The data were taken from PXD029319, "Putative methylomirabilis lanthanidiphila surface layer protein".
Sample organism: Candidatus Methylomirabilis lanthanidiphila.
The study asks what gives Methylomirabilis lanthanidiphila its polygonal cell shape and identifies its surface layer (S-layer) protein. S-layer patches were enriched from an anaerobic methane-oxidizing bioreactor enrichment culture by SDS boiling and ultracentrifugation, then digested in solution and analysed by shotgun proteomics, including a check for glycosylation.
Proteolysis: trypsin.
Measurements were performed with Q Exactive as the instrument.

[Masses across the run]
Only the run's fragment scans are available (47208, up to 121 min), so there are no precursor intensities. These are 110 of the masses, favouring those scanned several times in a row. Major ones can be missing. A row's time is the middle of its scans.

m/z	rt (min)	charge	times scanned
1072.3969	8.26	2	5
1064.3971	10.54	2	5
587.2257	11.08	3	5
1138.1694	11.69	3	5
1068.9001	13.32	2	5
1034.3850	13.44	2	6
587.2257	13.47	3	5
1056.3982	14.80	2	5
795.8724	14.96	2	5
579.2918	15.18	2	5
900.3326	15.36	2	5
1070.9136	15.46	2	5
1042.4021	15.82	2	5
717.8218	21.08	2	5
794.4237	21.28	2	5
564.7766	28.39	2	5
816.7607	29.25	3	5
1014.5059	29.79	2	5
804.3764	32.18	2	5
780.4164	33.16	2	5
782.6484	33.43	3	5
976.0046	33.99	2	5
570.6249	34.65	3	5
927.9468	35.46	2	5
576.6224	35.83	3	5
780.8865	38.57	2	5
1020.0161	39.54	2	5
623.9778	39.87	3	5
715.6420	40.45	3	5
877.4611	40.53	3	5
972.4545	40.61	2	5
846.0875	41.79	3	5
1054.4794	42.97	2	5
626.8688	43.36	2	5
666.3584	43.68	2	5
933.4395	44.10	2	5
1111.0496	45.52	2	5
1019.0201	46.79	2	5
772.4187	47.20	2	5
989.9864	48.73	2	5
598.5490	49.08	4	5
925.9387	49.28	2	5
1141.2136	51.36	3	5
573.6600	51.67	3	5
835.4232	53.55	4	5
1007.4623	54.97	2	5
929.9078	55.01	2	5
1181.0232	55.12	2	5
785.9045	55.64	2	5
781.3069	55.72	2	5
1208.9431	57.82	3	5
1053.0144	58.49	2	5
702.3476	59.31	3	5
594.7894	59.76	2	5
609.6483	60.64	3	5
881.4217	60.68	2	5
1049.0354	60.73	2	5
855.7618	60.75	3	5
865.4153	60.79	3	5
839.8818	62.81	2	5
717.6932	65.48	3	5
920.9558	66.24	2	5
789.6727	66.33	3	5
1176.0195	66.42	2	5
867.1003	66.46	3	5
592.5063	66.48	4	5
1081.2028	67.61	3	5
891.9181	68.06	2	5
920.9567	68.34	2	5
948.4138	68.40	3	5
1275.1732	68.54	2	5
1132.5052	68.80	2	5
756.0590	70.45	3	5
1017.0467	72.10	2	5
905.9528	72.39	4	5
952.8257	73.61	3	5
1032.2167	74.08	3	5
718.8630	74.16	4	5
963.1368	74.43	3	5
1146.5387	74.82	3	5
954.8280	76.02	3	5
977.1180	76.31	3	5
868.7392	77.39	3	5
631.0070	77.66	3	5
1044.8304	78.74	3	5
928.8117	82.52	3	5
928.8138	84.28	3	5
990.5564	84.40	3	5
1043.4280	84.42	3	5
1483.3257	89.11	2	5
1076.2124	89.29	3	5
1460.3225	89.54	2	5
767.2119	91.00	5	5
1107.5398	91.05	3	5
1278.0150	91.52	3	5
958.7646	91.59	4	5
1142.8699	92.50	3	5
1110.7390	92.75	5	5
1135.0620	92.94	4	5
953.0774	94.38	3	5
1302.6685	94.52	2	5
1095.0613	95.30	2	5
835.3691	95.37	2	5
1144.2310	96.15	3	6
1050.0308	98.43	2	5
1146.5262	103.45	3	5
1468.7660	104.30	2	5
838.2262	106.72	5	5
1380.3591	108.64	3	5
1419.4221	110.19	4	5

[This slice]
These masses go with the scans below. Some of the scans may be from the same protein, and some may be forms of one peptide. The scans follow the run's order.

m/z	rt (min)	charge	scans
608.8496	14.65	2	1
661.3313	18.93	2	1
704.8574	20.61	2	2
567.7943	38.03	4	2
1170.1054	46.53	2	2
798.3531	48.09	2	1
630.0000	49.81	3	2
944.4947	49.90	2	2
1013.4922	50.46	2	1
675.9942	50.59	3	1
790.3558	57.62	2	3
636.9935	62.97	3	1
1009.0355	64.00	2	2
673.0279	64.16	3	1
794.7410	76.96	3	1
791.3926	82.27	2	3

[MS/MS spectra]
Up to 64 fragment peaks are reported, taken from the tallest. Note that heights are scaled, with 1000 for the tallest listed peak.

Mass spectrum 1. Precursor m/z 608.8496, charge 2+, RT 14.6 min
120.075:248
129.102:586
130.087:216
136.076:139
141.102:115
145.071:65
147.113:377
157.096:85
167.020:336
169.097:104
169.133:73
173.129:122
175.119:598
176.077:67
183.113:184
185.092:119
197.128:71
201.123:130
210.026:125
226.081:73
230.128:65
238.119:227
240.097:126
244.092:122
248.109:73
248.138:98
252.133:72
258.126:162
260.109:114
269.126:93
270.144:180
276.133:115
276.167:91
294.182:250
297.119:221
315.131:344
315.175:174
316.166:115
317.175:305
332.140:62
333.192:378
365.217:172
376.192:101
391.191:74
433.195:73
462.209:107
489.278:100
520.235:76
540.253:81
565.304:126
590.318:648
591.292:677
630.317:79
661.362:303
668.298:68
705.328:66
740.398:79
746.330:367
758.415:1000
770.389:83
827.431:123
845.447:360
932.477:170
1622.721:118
Peak identities: none
Best hit: no confident match

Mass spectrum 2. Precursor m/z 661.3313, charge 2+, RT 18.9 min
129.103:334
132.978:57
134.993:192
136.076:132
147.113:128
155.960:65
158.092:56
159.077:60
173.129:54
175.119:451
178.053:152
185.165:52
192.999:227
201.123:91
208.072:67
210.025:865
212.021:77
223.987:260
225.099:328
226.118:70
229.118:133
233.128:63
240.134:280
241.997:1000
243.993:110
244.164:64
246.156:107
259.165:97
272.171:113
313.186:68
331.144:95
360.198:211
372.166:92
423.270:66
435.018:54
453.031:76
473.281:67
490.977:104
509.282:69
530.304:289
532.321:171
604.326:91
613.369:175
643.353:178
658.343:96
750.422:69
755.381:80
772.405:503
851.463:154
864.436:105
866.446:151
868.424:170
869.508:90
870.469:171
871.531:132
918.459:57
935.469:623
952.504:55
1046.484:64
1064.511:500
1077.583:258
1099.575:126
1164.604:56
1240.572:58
Peak identities: 175.119 y1 | 360.198 y3 | 473.281 y4 | 530.304 y5 | 772.405 y7 | 935.469 y8 | 1064.511 y9 | 159.077 b2 | 158.092 y1-NH3 | 755.381 y7-NH3 | 240.134 b3-H2O | 136.076 Y immonium
Best hit: GTVEYNQGLGQR
Match confidence: almost certain, 99%

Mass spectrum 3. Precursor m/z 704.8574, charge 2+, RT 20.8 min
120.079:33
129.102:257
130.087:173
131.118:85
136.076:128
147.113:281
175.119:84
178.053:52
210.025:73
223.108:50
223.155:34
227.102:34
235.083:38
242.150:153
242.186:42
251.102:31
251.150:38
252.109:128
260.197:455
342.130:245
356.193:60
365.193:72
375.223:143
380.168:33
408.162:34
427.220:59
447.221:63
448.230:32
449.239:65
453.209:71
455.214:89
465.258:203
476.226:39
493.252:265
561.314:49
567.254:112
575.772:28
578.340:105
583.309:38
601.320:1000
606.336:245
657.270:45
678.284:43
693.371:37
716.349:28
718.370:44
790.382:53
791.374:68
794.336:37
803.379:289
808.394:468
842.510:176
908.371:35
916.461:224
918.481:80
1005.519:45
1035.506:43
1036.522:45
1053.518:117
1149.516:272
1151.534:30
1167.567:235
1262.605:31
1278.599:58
Peak identities: 147.113 y1 | 260.197 y2 | 375.223 y3 | 601.320 y5 | 716.349 y6 | 803.379 y7 | 916.461 y8 | 1053.518 y9 | 1167.567 y10 | 242.150 b2 | 356.193 b3 | 493.252 b4 | 606.336 b5 | 693.371 b6 | 808.394 b7 | 1149.516 b10 | 1262.605 b11 | 129.102 y1-H2O | 130.087 y1-NH3 | 242.186 y2-H2O | 583.309 y5-H2O | 1035.506 y9-H2O | 575.772 y10-NH3++ | 1278.599 y11-NH3 | 476.226 b4-NH3 | 790.382 b7-H2O | 791.374 b7-NH3 | 465.258 a4 | 578.340 a5 | 223.155 internal-HI-CO | 227.102 internal-PE | 251.150 internal-HI | 252.109 internal-NH | 342.130 internal-DPE | 365.193 internal-NHI | 380.168 internal-QNH | 453.209 internal-HISD | 455.214 internal-PEDL
Best hit: IQNHISDPEDLK
Match confidence: almost certain, 99%

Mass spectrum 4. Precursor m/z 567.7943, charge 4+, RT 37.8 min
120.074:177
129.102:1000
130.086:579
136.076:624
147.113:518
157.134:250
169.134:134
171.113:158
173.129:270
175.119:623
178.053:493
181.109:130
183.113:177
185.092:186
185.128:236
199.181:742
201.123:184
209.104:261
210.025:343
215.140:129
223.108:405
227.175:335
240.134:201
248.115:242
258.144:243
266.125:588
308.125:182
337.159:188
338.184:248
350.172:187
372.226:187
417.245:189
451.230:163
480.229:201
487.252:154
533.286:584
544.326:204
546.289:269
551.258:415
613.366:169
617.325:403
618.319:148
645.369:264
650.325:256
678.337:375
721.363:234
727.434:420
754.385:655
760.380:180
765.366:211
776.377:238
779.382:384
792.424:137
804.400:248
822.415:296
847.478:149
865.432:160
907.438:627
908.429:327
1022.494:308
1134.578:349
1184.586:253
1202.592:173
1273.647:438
Peak identities: 147.113 y1 | 417.245 y4 | 546.289 y5 | 617.325 y6 | 754.385 y7 | 266.125 b3 | 337.159 b4 | 551.258 b6 | 650.325 b7 | 721.363 b8 | 822.415 b9 | 1202.592 b13 | 129.102 y1-H2O | 130.086 y1-NH3 | 258.144 y2-NH3 | 248.115 b3-H2O | 804.400 b9-H2O | 1184.586 b13-H2O | 1134.578 precursor++
Best hit: AGHADVVATHATAALQHAEAAQK
Match confidence: almost certain, 99%

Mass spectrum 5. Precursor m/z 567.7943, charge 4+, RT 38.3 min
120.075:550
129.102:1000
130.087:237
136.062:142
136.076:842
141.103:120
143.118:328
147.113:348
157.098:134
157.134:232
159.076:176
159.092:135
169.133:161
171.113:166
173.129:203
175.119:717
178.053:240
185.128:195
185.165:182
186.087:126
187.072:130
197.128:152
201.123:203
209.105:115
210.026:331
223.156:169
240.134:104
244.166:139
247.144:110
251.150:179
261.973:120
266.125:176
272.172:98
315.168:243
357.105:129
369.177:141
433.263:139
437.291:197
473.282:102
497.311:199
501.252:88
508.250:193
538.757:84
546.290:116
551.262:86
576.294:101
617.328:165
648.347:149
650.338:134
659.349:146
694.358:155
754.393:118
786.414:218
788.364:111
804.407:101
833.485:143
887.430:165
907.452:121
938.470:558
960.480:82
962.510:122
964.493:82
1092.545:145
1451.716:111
Same precursor as scan 4. The peaks in common include that scan's b3, b6, b7, y1, y5, y6 and y7.
Peak identities: 147.113 y1 | 546.290 y5 | 617.328 y6 | 754.393 y7 | 266.125 b3 | 551.262 b6 | 650.338 b7 | 129.102 y1-H2O | 130.087 y1-NH3 | 369.177 y7-NH3++ | 804.407 b9-H2O
Best hit: AGHADVVATHATAALQHAEAAQK
Match confidence: highly likely, 90%

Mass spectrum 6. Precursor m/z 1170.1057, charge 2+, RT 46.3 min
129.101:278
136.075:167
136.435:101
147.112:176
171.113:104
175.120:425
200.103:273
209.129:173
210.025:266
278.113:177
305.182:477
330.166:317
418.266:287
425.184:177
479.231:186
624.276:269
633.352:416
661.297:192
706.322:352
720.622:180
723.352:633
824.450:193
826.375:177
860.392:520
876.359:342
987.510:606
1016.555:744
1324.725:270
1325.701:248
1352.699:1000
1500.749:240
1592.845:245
Peak identities: none
Best hit: none found

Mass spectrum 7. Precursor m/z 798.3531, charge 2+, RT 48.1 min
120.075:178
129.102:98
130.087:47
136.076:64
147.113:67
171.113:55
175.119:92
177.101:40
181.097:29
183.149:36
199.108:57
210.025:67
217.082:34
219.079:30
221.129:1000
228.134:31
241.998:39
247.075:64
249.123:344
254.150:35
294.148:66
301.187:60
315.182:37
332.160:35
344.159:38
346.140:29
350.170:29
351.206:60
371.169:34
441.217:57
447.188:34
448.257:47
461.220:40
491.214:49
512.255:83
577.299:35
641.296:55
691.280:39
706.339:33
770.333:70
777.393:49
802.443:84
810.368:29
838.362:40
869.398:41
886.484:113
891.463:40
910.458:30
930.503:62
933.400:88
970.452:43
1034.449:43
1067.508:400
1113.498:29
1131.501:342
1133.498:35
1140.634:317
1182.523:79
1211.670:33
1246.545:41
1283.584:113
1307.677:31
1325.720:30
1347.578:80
Peak identities: 147.113 y1 | 294.148 y2 | 441.217 y3 | 512.255 y4 | 641.296 y5 | 770.333 y6 | 933.400 y7 | 1034.449 y8 | 1131.501 y9 | 1347.578 y11 | 249.123 b2 | 350.170 b3 | 129.102 y1-H2O | 130.087 y1-NH3 | 448.257 y4-CH4SO | 577.299 y5-CH4SO | 706.339 y6-CH4SO | 869.398 y7-CH4SO | 970.452 y8-CH4SO | 1067.508 y9-CH4SO | 1113.498 y9-H2O | 1182.523 y10-CH4SO | 1283.584 y11-CH4SO | 332.160 b3-H2O | 447.188 b4-H2O | 221.129 a2 | 171.113 internal-PT-CO | 181.097 internal-PT-H2O | 199.108 internal-PT | 217.082 internal-TD | 491.214 internal-PTYE | 136.076 Y immonium
Best hit: TFTDPTYEEAFM[Oxidation]K
Match confidence: almost certain, 99%

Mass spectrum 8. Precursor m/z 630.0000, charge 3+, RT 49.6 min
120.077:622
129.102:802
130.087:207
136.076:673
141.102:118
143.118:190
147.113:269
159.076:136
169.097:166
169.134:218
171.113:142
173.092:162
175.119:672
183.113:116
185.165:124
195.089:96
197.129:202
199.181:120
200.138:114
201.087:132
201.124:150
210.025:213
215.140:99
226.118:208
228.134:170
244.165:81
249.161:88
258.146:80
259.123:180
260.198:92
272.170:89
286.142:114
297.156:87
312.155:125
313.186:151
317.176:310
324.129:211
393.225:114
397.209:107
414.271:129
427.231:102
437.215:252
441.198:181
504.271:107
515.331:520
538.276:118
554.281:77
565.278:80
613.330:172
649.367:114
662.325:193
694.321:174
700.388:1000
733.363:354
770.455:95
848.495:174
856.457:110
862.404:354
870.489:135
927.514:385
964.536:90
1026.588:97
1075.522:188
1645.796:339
Peak identities: 147.113 y1 | 260.198 y2 | 504.271 y4 | 700.388 y6 | 870.489 y8 | 927.514 y9 | 1026.588 y10 | 195.089 b2 | 324.129 b3 | 437.215 b4 | 662.325 b6 | 733.363 b7 | 862.404 b8 | 1075.522 b11 | 129.102 y1-H2O | 130.087 y1-NH3 | 427.231 y8-NH3++ | 228.134 internal-GGI | 286.142 internal-EVG | 297.156 internal-PQA | 312.155 internal-PVD | 441.198 internal-PVDE | 554.281 internal-PVDEL
Best hit: GHELPQAEVGGIPVDELK
Match confidence: almost certain, 99%

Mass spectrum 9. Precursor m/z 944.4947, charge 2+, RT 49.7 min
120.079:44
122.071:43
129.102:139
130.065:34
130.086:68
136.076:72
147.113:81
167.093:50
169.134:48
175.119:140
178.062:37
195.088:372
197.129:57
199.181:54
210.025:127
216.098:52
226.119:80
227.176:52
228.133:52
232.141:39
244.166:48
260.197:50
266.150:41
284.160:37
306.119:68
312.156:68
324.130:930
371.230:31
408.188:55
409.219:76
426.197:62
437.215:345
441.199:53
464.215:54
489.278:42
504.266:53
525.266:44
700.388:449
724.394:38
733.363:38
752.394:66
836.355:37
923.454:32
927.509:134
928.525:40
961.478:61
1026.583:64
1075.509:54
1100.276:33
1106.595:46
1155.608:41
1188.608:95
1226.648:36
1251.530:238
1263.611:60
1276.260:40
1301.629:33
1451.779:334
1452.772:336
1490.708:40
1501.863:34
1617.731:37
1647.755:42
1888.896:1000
The same neutral mass as scan 8, in a different charge state and at about the same time. Shared peaks include that scan's b7, b11, y1, y2, y4, y6, y9 and y10.
Peak identities: 147.113 y1 | 260.197 y2 | 504.266 y4 | 700.388 y6 | 927.509 y9 | 1026.583 y10 | 1226.648 y12 | 1451.779 y14 | 195.088 b2 | 324.130 b3 | 437.215 b4 | 733.363 b7 | 961.478 b9 | 1075.509 b11 | 1188.608 b12 | 129.102 y1-H2O | 130.086 y1-NH3 | 371.230 y3-H2O | 306.119 b3-H2O | 167.093 a2 | 409.219 a4 | 169.134 internal-PV-CO | 197.129 internal-PV | 226.119 internal-PQ | 228.133 internal-GGI | 312.156 internal-PVD | 426.197 internal-PQAE | 441.199 internal-PVDE | 525.266 internal-PQAEV | 1452.772 y14 isotope
Best hit: GHELPQAEVGGIPVDELK
Match confidence: almost certain, 99%

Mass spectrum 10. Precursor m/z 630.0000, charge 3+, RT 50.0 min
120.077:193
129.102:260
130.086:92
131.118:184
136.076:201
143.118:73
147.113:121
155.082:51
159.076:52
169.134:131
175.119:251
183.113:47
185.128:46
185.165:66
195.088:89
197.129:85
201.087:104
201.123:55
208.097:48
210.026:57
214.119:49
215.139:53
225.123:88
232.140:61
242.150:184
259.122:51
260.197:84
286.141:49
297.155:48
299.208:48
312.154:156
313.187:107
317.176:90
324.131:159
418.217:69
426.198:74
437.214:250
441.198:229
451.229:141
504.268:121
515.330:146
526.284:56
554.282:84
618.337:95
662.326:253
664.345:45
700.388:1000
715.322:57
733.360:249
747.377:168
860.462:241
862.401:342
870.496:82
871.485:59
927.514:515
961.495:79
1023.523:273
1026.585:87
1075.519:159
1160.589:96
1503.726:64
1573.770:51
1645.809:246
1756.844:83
Same precursor as scan 8 and at about the same time. The peaks in common include scan 8's b11, y1, y2, y4, y6, y8, y9 and y10.
Peak identities: 147.113 y1 | 260.197 y2 | 504.268 y4 | 700.388 y6 | 870.496 y8 | 927.514 y9 | 1026.585 y10 | 195.088 b2 | 324.131 b3 | 437.214 b4 | 662.326 b6 | 733.360 b7 | 862.401 b8 | 1075.519 b11 | 129.102 y1-H2O | 130.086 y1-NH3 | 169.134 internal-PV-CO | 197.129 internal-PV | 201.087 internal-AE | 214.119 internal-VGG | 286.141 internal-EVG | 297.155 internal-PQA | 312.154 internal-PVD | 426.198 internal-PQAE | 441.198 internal-PVDE | 554.282 internal-PVDEL
Best hit: GHELPQAEVGGIPVDELK
Match confidence: almost certain, 99%

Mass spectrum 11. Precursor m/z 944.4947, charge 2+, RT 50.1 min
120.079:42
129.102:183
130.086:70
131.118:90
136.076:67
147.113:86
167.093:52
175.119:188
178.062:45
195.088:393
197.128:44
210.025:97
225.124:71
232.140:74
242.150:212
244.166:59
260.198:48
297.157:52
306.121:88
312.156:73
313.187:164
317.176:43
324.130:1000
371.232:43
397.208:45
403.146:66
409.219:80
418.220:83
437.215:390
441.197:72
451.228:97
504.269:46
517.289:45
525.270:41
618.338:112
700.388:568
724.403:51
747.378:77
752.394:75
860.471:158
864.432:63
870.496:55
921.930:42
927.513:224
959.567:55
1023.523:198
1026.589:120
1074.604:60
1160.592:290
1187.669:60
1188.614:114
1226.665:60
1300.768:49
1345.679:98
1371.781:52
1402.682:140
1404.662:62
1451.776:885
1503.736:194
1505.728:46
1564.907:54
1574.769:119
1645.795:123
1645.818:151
The same precursor as scan 9 and at about the same time. Shared peaks include scan 9's y1, y2, y4, y6, y9, y10, y12 and y14.
Peak identities: 147.113 y1 | 260.198 y2 | 504.269 y4 | 700.388 y6 | 870.496 y8 | 927.513 y9 | 1026.589 y10 | 1226.665 y12 | 1451.776 y14 | 195.088 b2 | 324.130 b3 | 437.215 b4 | 1188.614 b12 | 129.102 y1-H2O | 130.086 y1-NH3 | 371.232 y3-H2O | 306.121 b3-H2O | 167.093 a2 | 409.219 a4 | 197.128 internal-PV | 297.157 internal-PQA | 312.156 internal-PVD | 441.197 internal-PVDE | 525.270 internal-PQAEV
Best hit: GHELPQAEVGGIPVDELK
Match confidence: almost certain, 99%

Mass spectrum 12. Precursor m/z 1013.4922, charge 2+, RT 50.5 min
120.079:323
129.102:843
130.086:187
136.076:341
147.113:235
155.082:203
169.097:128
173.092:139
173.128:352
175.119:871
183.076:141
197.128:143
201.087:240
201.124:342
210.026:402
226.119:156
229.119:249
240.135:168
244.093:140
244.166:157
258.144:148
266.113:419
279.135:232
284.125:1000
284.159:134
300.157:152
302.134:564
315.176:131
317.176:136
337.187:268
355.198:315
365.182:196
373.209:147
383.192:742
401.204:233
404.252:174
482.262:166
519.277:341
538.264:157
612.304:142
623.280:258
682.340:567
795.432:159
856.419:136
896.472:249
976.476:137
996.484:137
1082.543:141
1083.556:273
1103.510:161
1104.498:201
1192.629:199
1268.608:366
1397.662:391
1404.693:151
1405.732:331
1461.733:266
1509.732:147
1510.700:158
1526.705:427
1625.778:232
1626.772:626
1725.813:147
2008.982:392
Peak identities: 147.113 y1 | 404.252 y3 | 519.277 y4 | 682.340 y5 | 795.432 y6 | 896.472 y7 | 1082.543 y8 | 1268.608 y10 | 1397.662 y11 | 1526.705 y12 | 1625.778 y13 | 201.087 b2 | 302.134 b3 | 401.204 b4 | 129.102 y1-H2O | 130.086 y1-NH3 | 258.144 y2-H2O | 183.076 b2-H2O | 284.125 b3-H2O | 383.192 b4-H2O | 482.262 b5-H2O | 173.092 a2 | 373.209 a4 | 173.128 internal-TV-CO | 201.124 internal-TV | 229.119 internal-VE | 136.076 Y immonium
Best hit: EATVVEEGEWTIYDKEK
Match confidence: almost certain, 99%

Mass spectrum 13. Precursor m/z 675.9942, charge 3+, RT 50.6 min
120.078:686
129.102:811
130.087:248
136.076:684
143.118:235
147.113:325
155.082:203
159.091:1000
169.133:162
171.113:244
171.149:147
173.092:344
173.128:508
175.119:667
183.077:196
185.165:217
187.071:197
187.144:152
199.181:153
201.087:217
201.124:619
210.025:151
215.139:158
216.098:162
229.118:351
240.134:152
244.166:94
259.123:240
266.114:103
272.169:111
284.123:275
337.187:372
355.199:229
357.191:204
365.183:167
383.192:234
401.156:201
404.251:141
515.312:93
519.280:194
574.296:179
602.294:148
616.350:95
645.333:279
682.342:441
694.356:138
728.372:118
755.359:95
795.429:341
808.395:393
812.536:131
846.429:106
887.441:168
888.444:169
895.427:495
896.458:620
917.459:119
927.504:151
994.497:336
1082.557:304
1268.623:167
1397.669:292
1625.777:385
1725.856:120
Same neutral mass as scan 12, at another charge and at about the same time. The peaks in common include that scan's y3, y4, y5, y6, y8, y10, y11 and y13.
Peak identities: 147.113 y1 | 404.251 y3 | 519.280 y4 | 682.342 y5 | 795.429 y6 | 1082.557 y8 | 1268.623 y10 | 1397.669 y11 | 1625.777 y13 | 201.087 b2 | 129.102 y1-H2O | 130.087 y1-NH3 | 183.077 b2-H2O | 284.123 b3-H2O | 383.192 b4-H2O | 173.092 a2 | 136.076 Y immonium | 159.091 W immonium
Best hit: EATVVEEGEWTIYDKEK
Match confidence: almost certain, 99%

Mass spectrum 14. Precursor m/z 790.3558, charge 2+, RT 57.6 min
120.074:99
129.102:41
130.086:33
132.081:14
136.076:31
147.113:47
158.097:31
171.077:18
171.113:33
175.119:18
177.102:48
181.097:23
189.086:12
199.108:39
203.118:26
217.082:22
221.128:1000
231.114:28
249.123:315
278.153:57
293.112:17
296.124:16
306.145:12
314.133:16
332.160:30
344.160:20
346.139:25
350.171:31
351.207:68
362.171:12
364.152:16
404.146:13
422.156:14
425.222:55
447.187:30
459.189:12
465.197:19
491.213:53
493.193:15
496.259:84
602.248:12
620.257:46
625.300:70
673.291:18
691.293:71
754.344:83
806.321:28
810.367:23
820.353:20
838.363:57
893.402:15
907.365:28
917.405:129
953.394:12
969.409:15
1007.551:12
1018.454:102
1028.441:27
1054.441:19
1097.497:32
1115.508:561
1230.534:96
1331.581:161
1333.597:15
Relative to scan 7, this peptide measures about 15.99 Da lighter. The peaks in common include that scan's b2, b3 and y1. Shifted by that mass: scan 7's y2 to 278.153, y3 to 425.222, y4 to 496.259, y5 to 625.300, y6 to 754.344.
Peak identities: 147.113 y1 | 278.153 y2 | 425.222 y3 | 496.259 y4 | 625.300 y5 | 754.344 y6 | 917.405 y7 | 1018.454 y8 | 1115.508 y9 | 1230.534 y10 | 1331.581 y11 | 249.123 b2 | 350.171 b3 | 465.197 b4 | 129.102 y1-H2O | 130.086 y1-NH3 | 1097.497 y9-H2O | 231.114 b2-H2O | 332.160 b3-H2O | 447.187 b4-H2O | 221.128 a2 | 171.113 internal-PT-CO | 181.097 internal-PT-H2O | 189.086 internal-TD-CO | 199.108 internal-PT | 217.082 internal-TD | 293.112 internal-YE | 296.124 internal-TDP-H2O | 314.133 internal-TDP | 344.160 internal-PTY-H2O | 346.139 internal-FTD-H2O | 362.171 internal-PTY | 364.152 internal-FTD | 404.146 internal-YEE-H2O | 422.156 internal-YEE | 491.213 internal-PTYE | 493.193 internal-YEEA | 620.257 internal-PTYEE | 691.293 internal-PTYEEA | 136.076 Y immonium
Best hit: TFTDPTYEEAFMK
Match confidence: almost certain, 99%

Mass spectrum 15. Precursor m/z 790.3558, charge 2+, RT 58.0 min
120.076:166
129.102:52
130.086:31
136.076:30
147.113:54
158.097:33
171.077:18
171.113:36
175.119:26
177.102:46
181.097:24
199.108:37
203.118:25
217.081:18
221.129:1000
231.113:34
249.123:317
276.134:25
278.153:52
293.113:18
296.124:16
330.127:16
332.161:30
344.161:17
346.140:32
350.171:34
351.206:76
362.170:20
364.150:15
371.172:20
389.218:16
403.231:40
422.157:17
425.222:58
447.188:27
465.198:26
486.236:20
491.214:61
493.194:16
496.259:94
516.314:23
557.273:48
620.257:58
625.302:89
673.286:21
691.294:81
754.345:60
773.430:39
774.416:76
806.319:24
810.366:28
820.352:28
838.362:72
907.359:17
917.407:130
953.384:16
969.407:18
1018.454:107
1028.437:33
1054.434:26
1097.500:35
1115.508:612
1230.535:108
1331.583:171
The same precursor as scan 14 and at about the same time. The peaks in common include that scan's y4, y5, y6, y7, y8, y9, y10 and y11.
Peak identities: 147.113 y1 | 278.153 y2 | 425.222 y3 | 496.259 y4 | 625.302 y5 | 754.345 y6 | 917.407 y7 | 1018.454 y8 | 1115.508 y9 | 1230.535 y10 | 1331.583 y11 | 249.123 b2 | 350.171 b3 | 465.198 b4 | 129.102 y1-H2O | 130.086 y1-NH3 | 1097.500 y9-H2O | 231.113 b2-H2O | 332.161 b3-H2O | 447.188 b4-H2O | 221.129 a2 | 171.113 internal-PT-CO | 181.097 internal-PT-H2O | 199.108 internal-PT | 217.081 internal-TD | 293.113 internal-YE | 330.127 internal-EEA | 344.161 internal-PTY-H2O | 346.140 internal-FTD-H2O | 362.170 internal-PTY | 364.150 internal-FTD | 422.157 internal-YEE | 491.214 internal-PTYE | 493.194 internal-YEEA | 620.257 internal-PTYEE | 691.294 internal-PTYEEA | 136.076 Y immonium
Best hit: TFTDPTYEEAFMK
Match confidence: almost certain, 99%

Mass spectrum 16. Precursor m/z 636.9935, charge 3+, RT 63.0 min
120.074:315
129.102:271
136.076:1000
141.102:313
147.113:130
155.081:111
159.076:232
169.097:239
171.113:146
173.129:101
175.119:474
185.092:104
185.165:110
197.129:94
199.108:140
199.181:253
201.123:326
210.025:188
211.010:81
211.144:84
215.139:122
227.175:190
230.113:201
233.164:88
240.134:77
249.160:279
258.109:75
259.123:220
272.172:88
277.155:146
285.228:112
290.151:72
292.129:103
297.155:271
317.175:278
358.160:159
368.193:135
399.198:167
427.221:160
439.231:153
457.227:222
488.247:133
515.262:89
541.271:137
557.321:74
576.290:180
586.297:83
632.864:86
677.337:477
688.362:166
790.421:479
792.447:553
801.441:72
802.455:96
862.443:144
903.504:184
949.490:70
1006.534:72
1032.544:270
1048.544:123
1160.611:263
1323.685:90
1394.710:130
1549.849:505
Peak identities: 175.119 y1 | 439.231 y3 | 576.290 y4 | 677.337 y5 | 790.421 y6 | 903.504 y7 | 1032.544 y8 | 1160.611 y9 | 1394.710 y11 | 169.097 b2 | 297.155 b3 | 368.193 b4 | 515.262 b5 | 586.297 b6 | 141.102 a2 | 290.151 internal-AFA | 136.076 Y immonium
Best hit: PAQAFAYQELITHYTR
Match confidence: almost certain, 99%

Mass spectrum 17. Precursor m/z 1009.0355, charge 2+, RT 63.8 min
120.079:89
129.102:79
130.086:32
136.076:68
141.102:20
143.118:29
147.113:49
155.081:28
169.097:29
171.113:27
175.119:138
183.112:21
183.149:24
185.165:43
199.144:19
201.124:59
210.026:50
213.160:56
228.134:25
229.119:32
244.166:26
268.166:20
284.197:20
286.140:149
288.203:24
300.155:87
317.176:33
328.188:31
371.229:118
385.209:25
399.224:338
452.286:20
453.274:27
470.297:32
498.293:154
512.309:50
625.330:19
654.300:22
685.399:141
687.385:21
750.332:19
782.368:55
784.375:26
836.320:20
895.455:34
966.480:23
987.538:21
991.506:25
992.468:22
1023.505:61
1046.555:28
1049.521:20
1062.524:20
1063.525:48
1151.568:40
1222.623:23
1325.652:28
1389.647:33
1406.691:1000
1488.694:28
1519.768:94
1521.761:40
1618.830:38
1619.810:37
Peak identities: 175.119 y1 | 654.300 y6 | 782.368 y8 | 895.455 y9 | 966.480 y10 | 1023.505 y11 | 1151.568 y12 | 1222.623 y13 | 1406.691 y15 | 1519.768 y16 | 1618.830 y17 | 171.113 b2 | 286.140 b3 | 399.224 b4 | 498.293 b5 | 1389.647 y15-NH3 | 143.118 a2 | 371.229 a4 | 470.297 a5 | 185.165 internal-IV-CO | 201.124 internal-DI-CO | 213.160 internal-IV | 229.119 internal-DI | 300.155 internal-ADI | 328.188 internal-DIV | 136.076 Y immonium
Best hit: VADIVIPSAQGAIGAGGMAYR
Match confidence: almost certain, 99%

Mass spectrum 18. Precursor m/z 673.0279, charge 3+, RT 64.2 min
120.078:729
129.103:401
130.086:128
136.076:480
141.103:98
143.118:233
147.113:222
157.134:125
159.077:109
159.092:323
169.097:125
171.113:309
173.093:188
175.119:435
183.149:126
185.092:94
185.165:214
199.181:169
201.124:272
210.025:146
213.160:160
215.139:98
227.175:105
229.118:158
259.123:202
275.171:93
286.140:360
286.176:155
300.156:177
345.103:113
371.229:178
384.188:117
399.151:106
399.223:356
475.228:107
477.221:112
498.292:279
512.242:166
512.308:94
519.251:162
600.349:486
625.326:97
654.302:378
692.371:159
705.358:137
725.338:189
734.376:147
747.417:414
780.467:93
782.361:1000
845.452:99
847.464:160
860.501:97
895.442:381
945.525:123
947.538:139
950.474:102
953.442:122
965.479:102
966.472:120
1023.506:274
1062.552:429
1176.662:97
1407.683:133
The same neutral mass as scan 17, at another charge and at about the same time. Shared peaks include that scan's b3, b4, b5, y1, y6, y8, y9 and y11.
Peak identities: 175.119 y1 | 654.302 y6 | 725.338 y7 | 782.361 y8 | 895.442 y9 | 1023.506 y11 | 171.113 b2 | 286.140 b3 | 399.223 b4 | 498.292 b5 | 475.228 y10-NH3++ | 143.118 a2 | 371.229 a4 | 300.156 internal-ADI | 384.188 internal-PSAQ | 136.076 Y immonium
Best hit: VADIVIPSAQGAIGAGGMAYR
Match confidence: almost certain, 99%

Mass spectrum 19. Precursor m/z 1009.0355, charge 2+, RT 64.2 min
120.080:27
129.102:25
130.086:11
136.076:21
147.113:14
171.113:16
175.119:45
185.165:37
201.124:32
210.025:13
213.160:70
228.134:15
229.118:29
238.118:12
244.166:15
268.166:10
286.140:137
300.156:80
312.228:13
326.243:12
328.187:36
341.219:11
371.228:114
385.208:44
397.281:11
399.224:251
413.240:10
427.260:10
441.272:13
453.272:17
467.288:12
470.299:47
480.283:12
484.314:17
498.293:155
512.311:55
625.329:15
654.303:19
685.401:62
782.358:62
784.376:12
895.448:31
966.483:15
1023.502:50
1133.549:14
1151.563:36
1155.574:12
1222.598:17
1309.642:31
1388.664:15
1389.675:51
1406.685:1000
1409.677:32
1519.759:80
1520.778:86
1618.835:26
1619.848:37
The same precursor as scan 17 and at about the same time. The peaks in common include that scan's y9, y10, y11, y12, y13, y15, y16 and y17.
Peak identities: 175.119 y1 | 654.303 y6 | 782.358 y8 | 895.448 y9 | 966.483 y10 | 1023.502 y11 | 1151.563 y12 | 1222.598 y13 | 1309.642 y14 | 1406.685 y15 | 1519.759 y16 | 1618.835 y17 | 171.113 b2 | 286.140 b3 | 399.224 b4 | 498.293 b5 | 1388.664 y15-H2O | 480.283 b5-H2O | 371.228 a4 | 470.299 a5 | 185.165 internal-IV-CO | 201.124 internal-DI-CO | 213.160 internal-IV | 229.118 internal-DI | 300.156 internal-ADI | 326.243 internal-IVI | 328.187 internal-DIV | 441.272 internal-DIVI | 136.076 Y immonium | 1619.848 y17 isotope
Best hit: VADIVIPSAQGAIGAGGMAYR
Match confidence: almost certain, 99%

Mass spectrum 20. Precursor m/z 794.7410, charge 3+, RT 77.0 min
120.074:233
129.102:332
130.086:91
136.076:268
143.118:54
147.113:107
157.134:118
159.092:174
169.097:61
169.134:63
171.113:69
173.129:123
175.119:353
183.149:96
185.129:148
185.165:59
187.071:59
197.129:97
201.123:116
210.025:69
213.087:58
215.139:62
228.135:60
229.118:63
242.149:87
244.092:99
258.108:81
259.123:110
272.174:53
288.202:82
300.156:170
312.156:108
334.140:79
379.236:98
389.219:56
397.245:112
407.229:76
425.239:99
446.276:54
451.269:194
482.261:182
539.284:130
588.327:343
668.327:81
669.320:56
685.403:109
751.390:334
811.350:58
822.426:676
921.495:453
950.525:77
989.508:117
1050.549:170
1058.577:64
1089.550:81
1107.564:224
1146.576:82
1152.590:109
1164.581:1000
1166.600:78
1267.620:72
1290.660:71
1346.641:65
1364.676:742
Peak identities: 175.119 y1 | 288.202 y2 | 446.276 y4 | 950.525 y8 | 1152.590 y10 | 1267.620 y11 | 1364.676 y12 | 185.129 b2 | 300.156 b3 | 157.134 a2 | 258.108 internal-ADA | 334.140 internal-DAF | 389.219 internal-FIQ | 136.076 Y immonium
Best hit: IADAFIQMKPN[Deamidated]SDYEVISALR
Match confidence: more likely than not, 75%

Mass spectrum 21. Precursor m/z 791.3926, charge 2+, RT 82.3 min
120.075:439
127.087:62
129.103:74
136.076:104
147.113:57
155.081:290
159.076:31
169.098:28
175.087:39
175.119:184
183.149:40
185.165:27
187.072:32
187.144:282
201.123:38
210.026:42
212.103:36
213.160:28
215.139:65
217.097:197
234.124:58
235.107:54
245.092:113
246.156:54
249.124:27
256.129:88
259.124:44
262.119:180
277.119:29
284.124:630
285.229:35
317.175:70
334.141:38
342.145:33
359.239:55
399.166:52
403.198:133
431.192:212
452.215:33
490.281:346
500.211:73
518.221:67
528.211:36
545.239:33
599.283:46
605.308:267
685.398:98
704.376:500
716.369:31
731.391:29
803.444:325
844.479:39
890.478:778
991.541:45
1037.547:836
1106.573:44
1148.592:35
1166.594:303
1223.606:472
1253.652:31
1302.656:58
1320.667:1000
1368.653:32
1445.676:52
Peak identities: 175.119 y1 | 246.156 y2 | 359.239 y3 | 490.281 y4 | 605.308 y5 | 704.376 y6 | 803.444 y7 | 890.478 y8 | 1037.547 y9 | 1166.594 y10 | 1223.606 y11 | 1320.667 y12 | 262.119 b2 | 545.239 b5 | 1302.656 y12-H2O | 245.092 b2-NH3 | 342.145 b3-NH3 | 399.166 b4-NH3 | 528.211 b5-NH3 | 234.124 a2 | 127.087 internal-PG-CO | 155.081 internal-PG | 159.076 internal-GE-CO | 187.072 internal-GE | 212.103 internal-NP | 217.097 internal-FS-H2O | 235.107 internal-FS | 249.124 internal-EF-CO | 277.119 internal-EF | 284.124 internal-PGE | 334.141 internal-GEF | 431.192 internal-PGEF | 518.221 internal-PGEFS
Best hit: FNPGEFSVVDMLAR
Match confidence: almost certain, 99%

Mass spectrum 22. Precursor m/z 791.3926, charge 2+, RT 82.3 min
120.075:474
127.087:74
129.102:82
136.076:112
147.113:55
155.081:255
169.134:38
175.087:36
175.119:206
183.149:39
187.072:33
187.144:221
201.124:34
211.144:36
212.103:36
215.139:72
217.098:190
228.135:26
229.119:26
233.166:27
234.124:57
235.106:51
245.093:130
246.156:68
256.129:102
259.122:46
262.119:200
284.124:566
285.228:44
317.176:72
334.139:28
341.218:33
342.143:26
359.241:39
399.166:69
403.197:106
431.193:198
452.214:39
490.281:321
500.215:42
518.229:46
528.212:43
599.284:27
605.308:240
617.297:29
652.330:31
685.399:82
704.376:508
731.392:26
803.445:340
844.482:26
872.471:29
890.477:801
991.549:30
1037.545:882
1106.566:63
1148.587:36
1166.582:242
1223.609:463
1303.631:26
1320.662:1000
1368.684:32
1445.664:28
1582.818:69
Same precursor as scan 21 and at about the same time. Recurring here: that scan's y5, y6, y7, y8, y9, y10, y11 and y12.
Peak identities: 175.119 y1 | 246.156 y2 | 359.241 y3 | 490.281 y4 | 605.308 y5 | 704.376 y6 | 803.445 y7 | 890.477 y8 | 1037.545 y9 | 1166.582 y10 | 1223.609 y11 | 1320.662 y12 | 262.119 b2 | 872.471 y8-H2O | 1148.587 y10-H2O | 1303.631 y12-NH3 | 245.093 b2-NH3 | 342.143 b3-NH3 | 399.166 b4-NH3 | 528.212 b5-NH3 | 234.124 a2 | 127.087 internal-PG-CO | 155.081 internal-PG | 187.072 internal-GE | 212.103 internal-NP | 217.098 internal-FS-H2O | 235.106 internal-FS | 284.124 internal-PGE | 334.139 internal-GEF | 431.193 internal-PGEF | 617.297 internal-PGEFSV
Best hit: FNPGEFSVVDMLAR
Match confidence: almost certain, 99%

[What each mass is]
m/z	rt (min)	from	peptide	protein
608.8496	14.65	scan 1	no label	-
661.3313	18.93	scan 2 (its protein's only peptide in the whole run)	GTVEYNQGLGQR	pal (rests on one peptide)
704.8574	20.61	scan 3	IQNHISDPEDLK	Nitric-oxide reductase (A0A564ZL32)
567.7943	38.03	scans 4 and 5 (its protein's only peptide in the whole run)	AGHADVVATHATAALQHAEAAQK	Metal-binding protein SmbP (A0A564ZH07) (rests on one peptide)
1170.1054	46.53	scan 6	no label	-
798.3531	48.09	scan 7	TFTDPTYEEAFM[Oxidation]K	Nitric-oxide reductase (A0A564ZL32)
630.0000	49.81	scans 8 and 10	GHELPQAEVGGIPVDELK	Tungsten-containing formylmethanofuran dehydrogenase 2 subunit B (A0A564ZNV5)
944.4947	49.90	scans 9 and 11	GHELPQAEVGGIPVDELK	Tungsten-containing formylmethanofuran dehydrogenase 2 subunit B (A0A564ZNV5)
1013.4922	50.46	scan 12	EATVVEEGEWTIYDKEK	Nitric-oxide reductase (A0A564ZL32)
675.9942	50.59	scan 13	EATVVEEGEWTIYDKEK	Nitric-oxide reductase (A0A564ZL32)
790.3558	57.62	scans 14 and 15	TFTDPTYEEAFMK	Nitric-oxide reductase (A0A564ZL32)
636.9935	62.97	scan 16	PAQAFAYQELITHYTR	Nitric-oxide reductase (A0A564ZL32)
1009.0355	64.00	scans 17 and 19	VADIVIPSAQGAIGAGGMAYR	Tungsten-containing formylmethanofuran dehydrogenase 2 subunit B (A0A564ZNV5)
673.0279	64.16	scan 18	VADIVIPSAQGAIGAGGMAYR	Tungsten-containing formylmethanofuran dehydrogenase 2 subunit B (A0A564ZNV5)
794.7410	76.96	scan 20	IADAFIQMKPN[Deamidated]SDYEVISALR (uncertain)	Tungsten-containing formylmethanofuran dehydrogenase 2 subunit B (A0A564ZNV5), if the peptide is right
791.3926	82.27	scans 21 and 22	FNPGEFSVVDMLAR	Tungsten-containing formylmethanofuran dehydrogenase 2 subunit B (A0A564ZNV5)

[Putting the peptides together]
- Scans 3, 7, 12, 13, 14, 15 and 16: 4 peptides of Nitric-oxide reductase (MELA_02433, A0A564ZL32). These scans cover residues 161-189, 192-203 and 779-795 of its 809 residues.
- Scans 8, 9, 10, 11, 17, 18, 19, 21 and 22: 3 peptides of Tungsten-containing formylmethanofuran dehydrogenase 2 subunit B (MELA_02744, A0A564ZNV5). These scans cover residues 228-245, 328-341 and 384-404 of its 451 residues. Scan 20 may belong here too.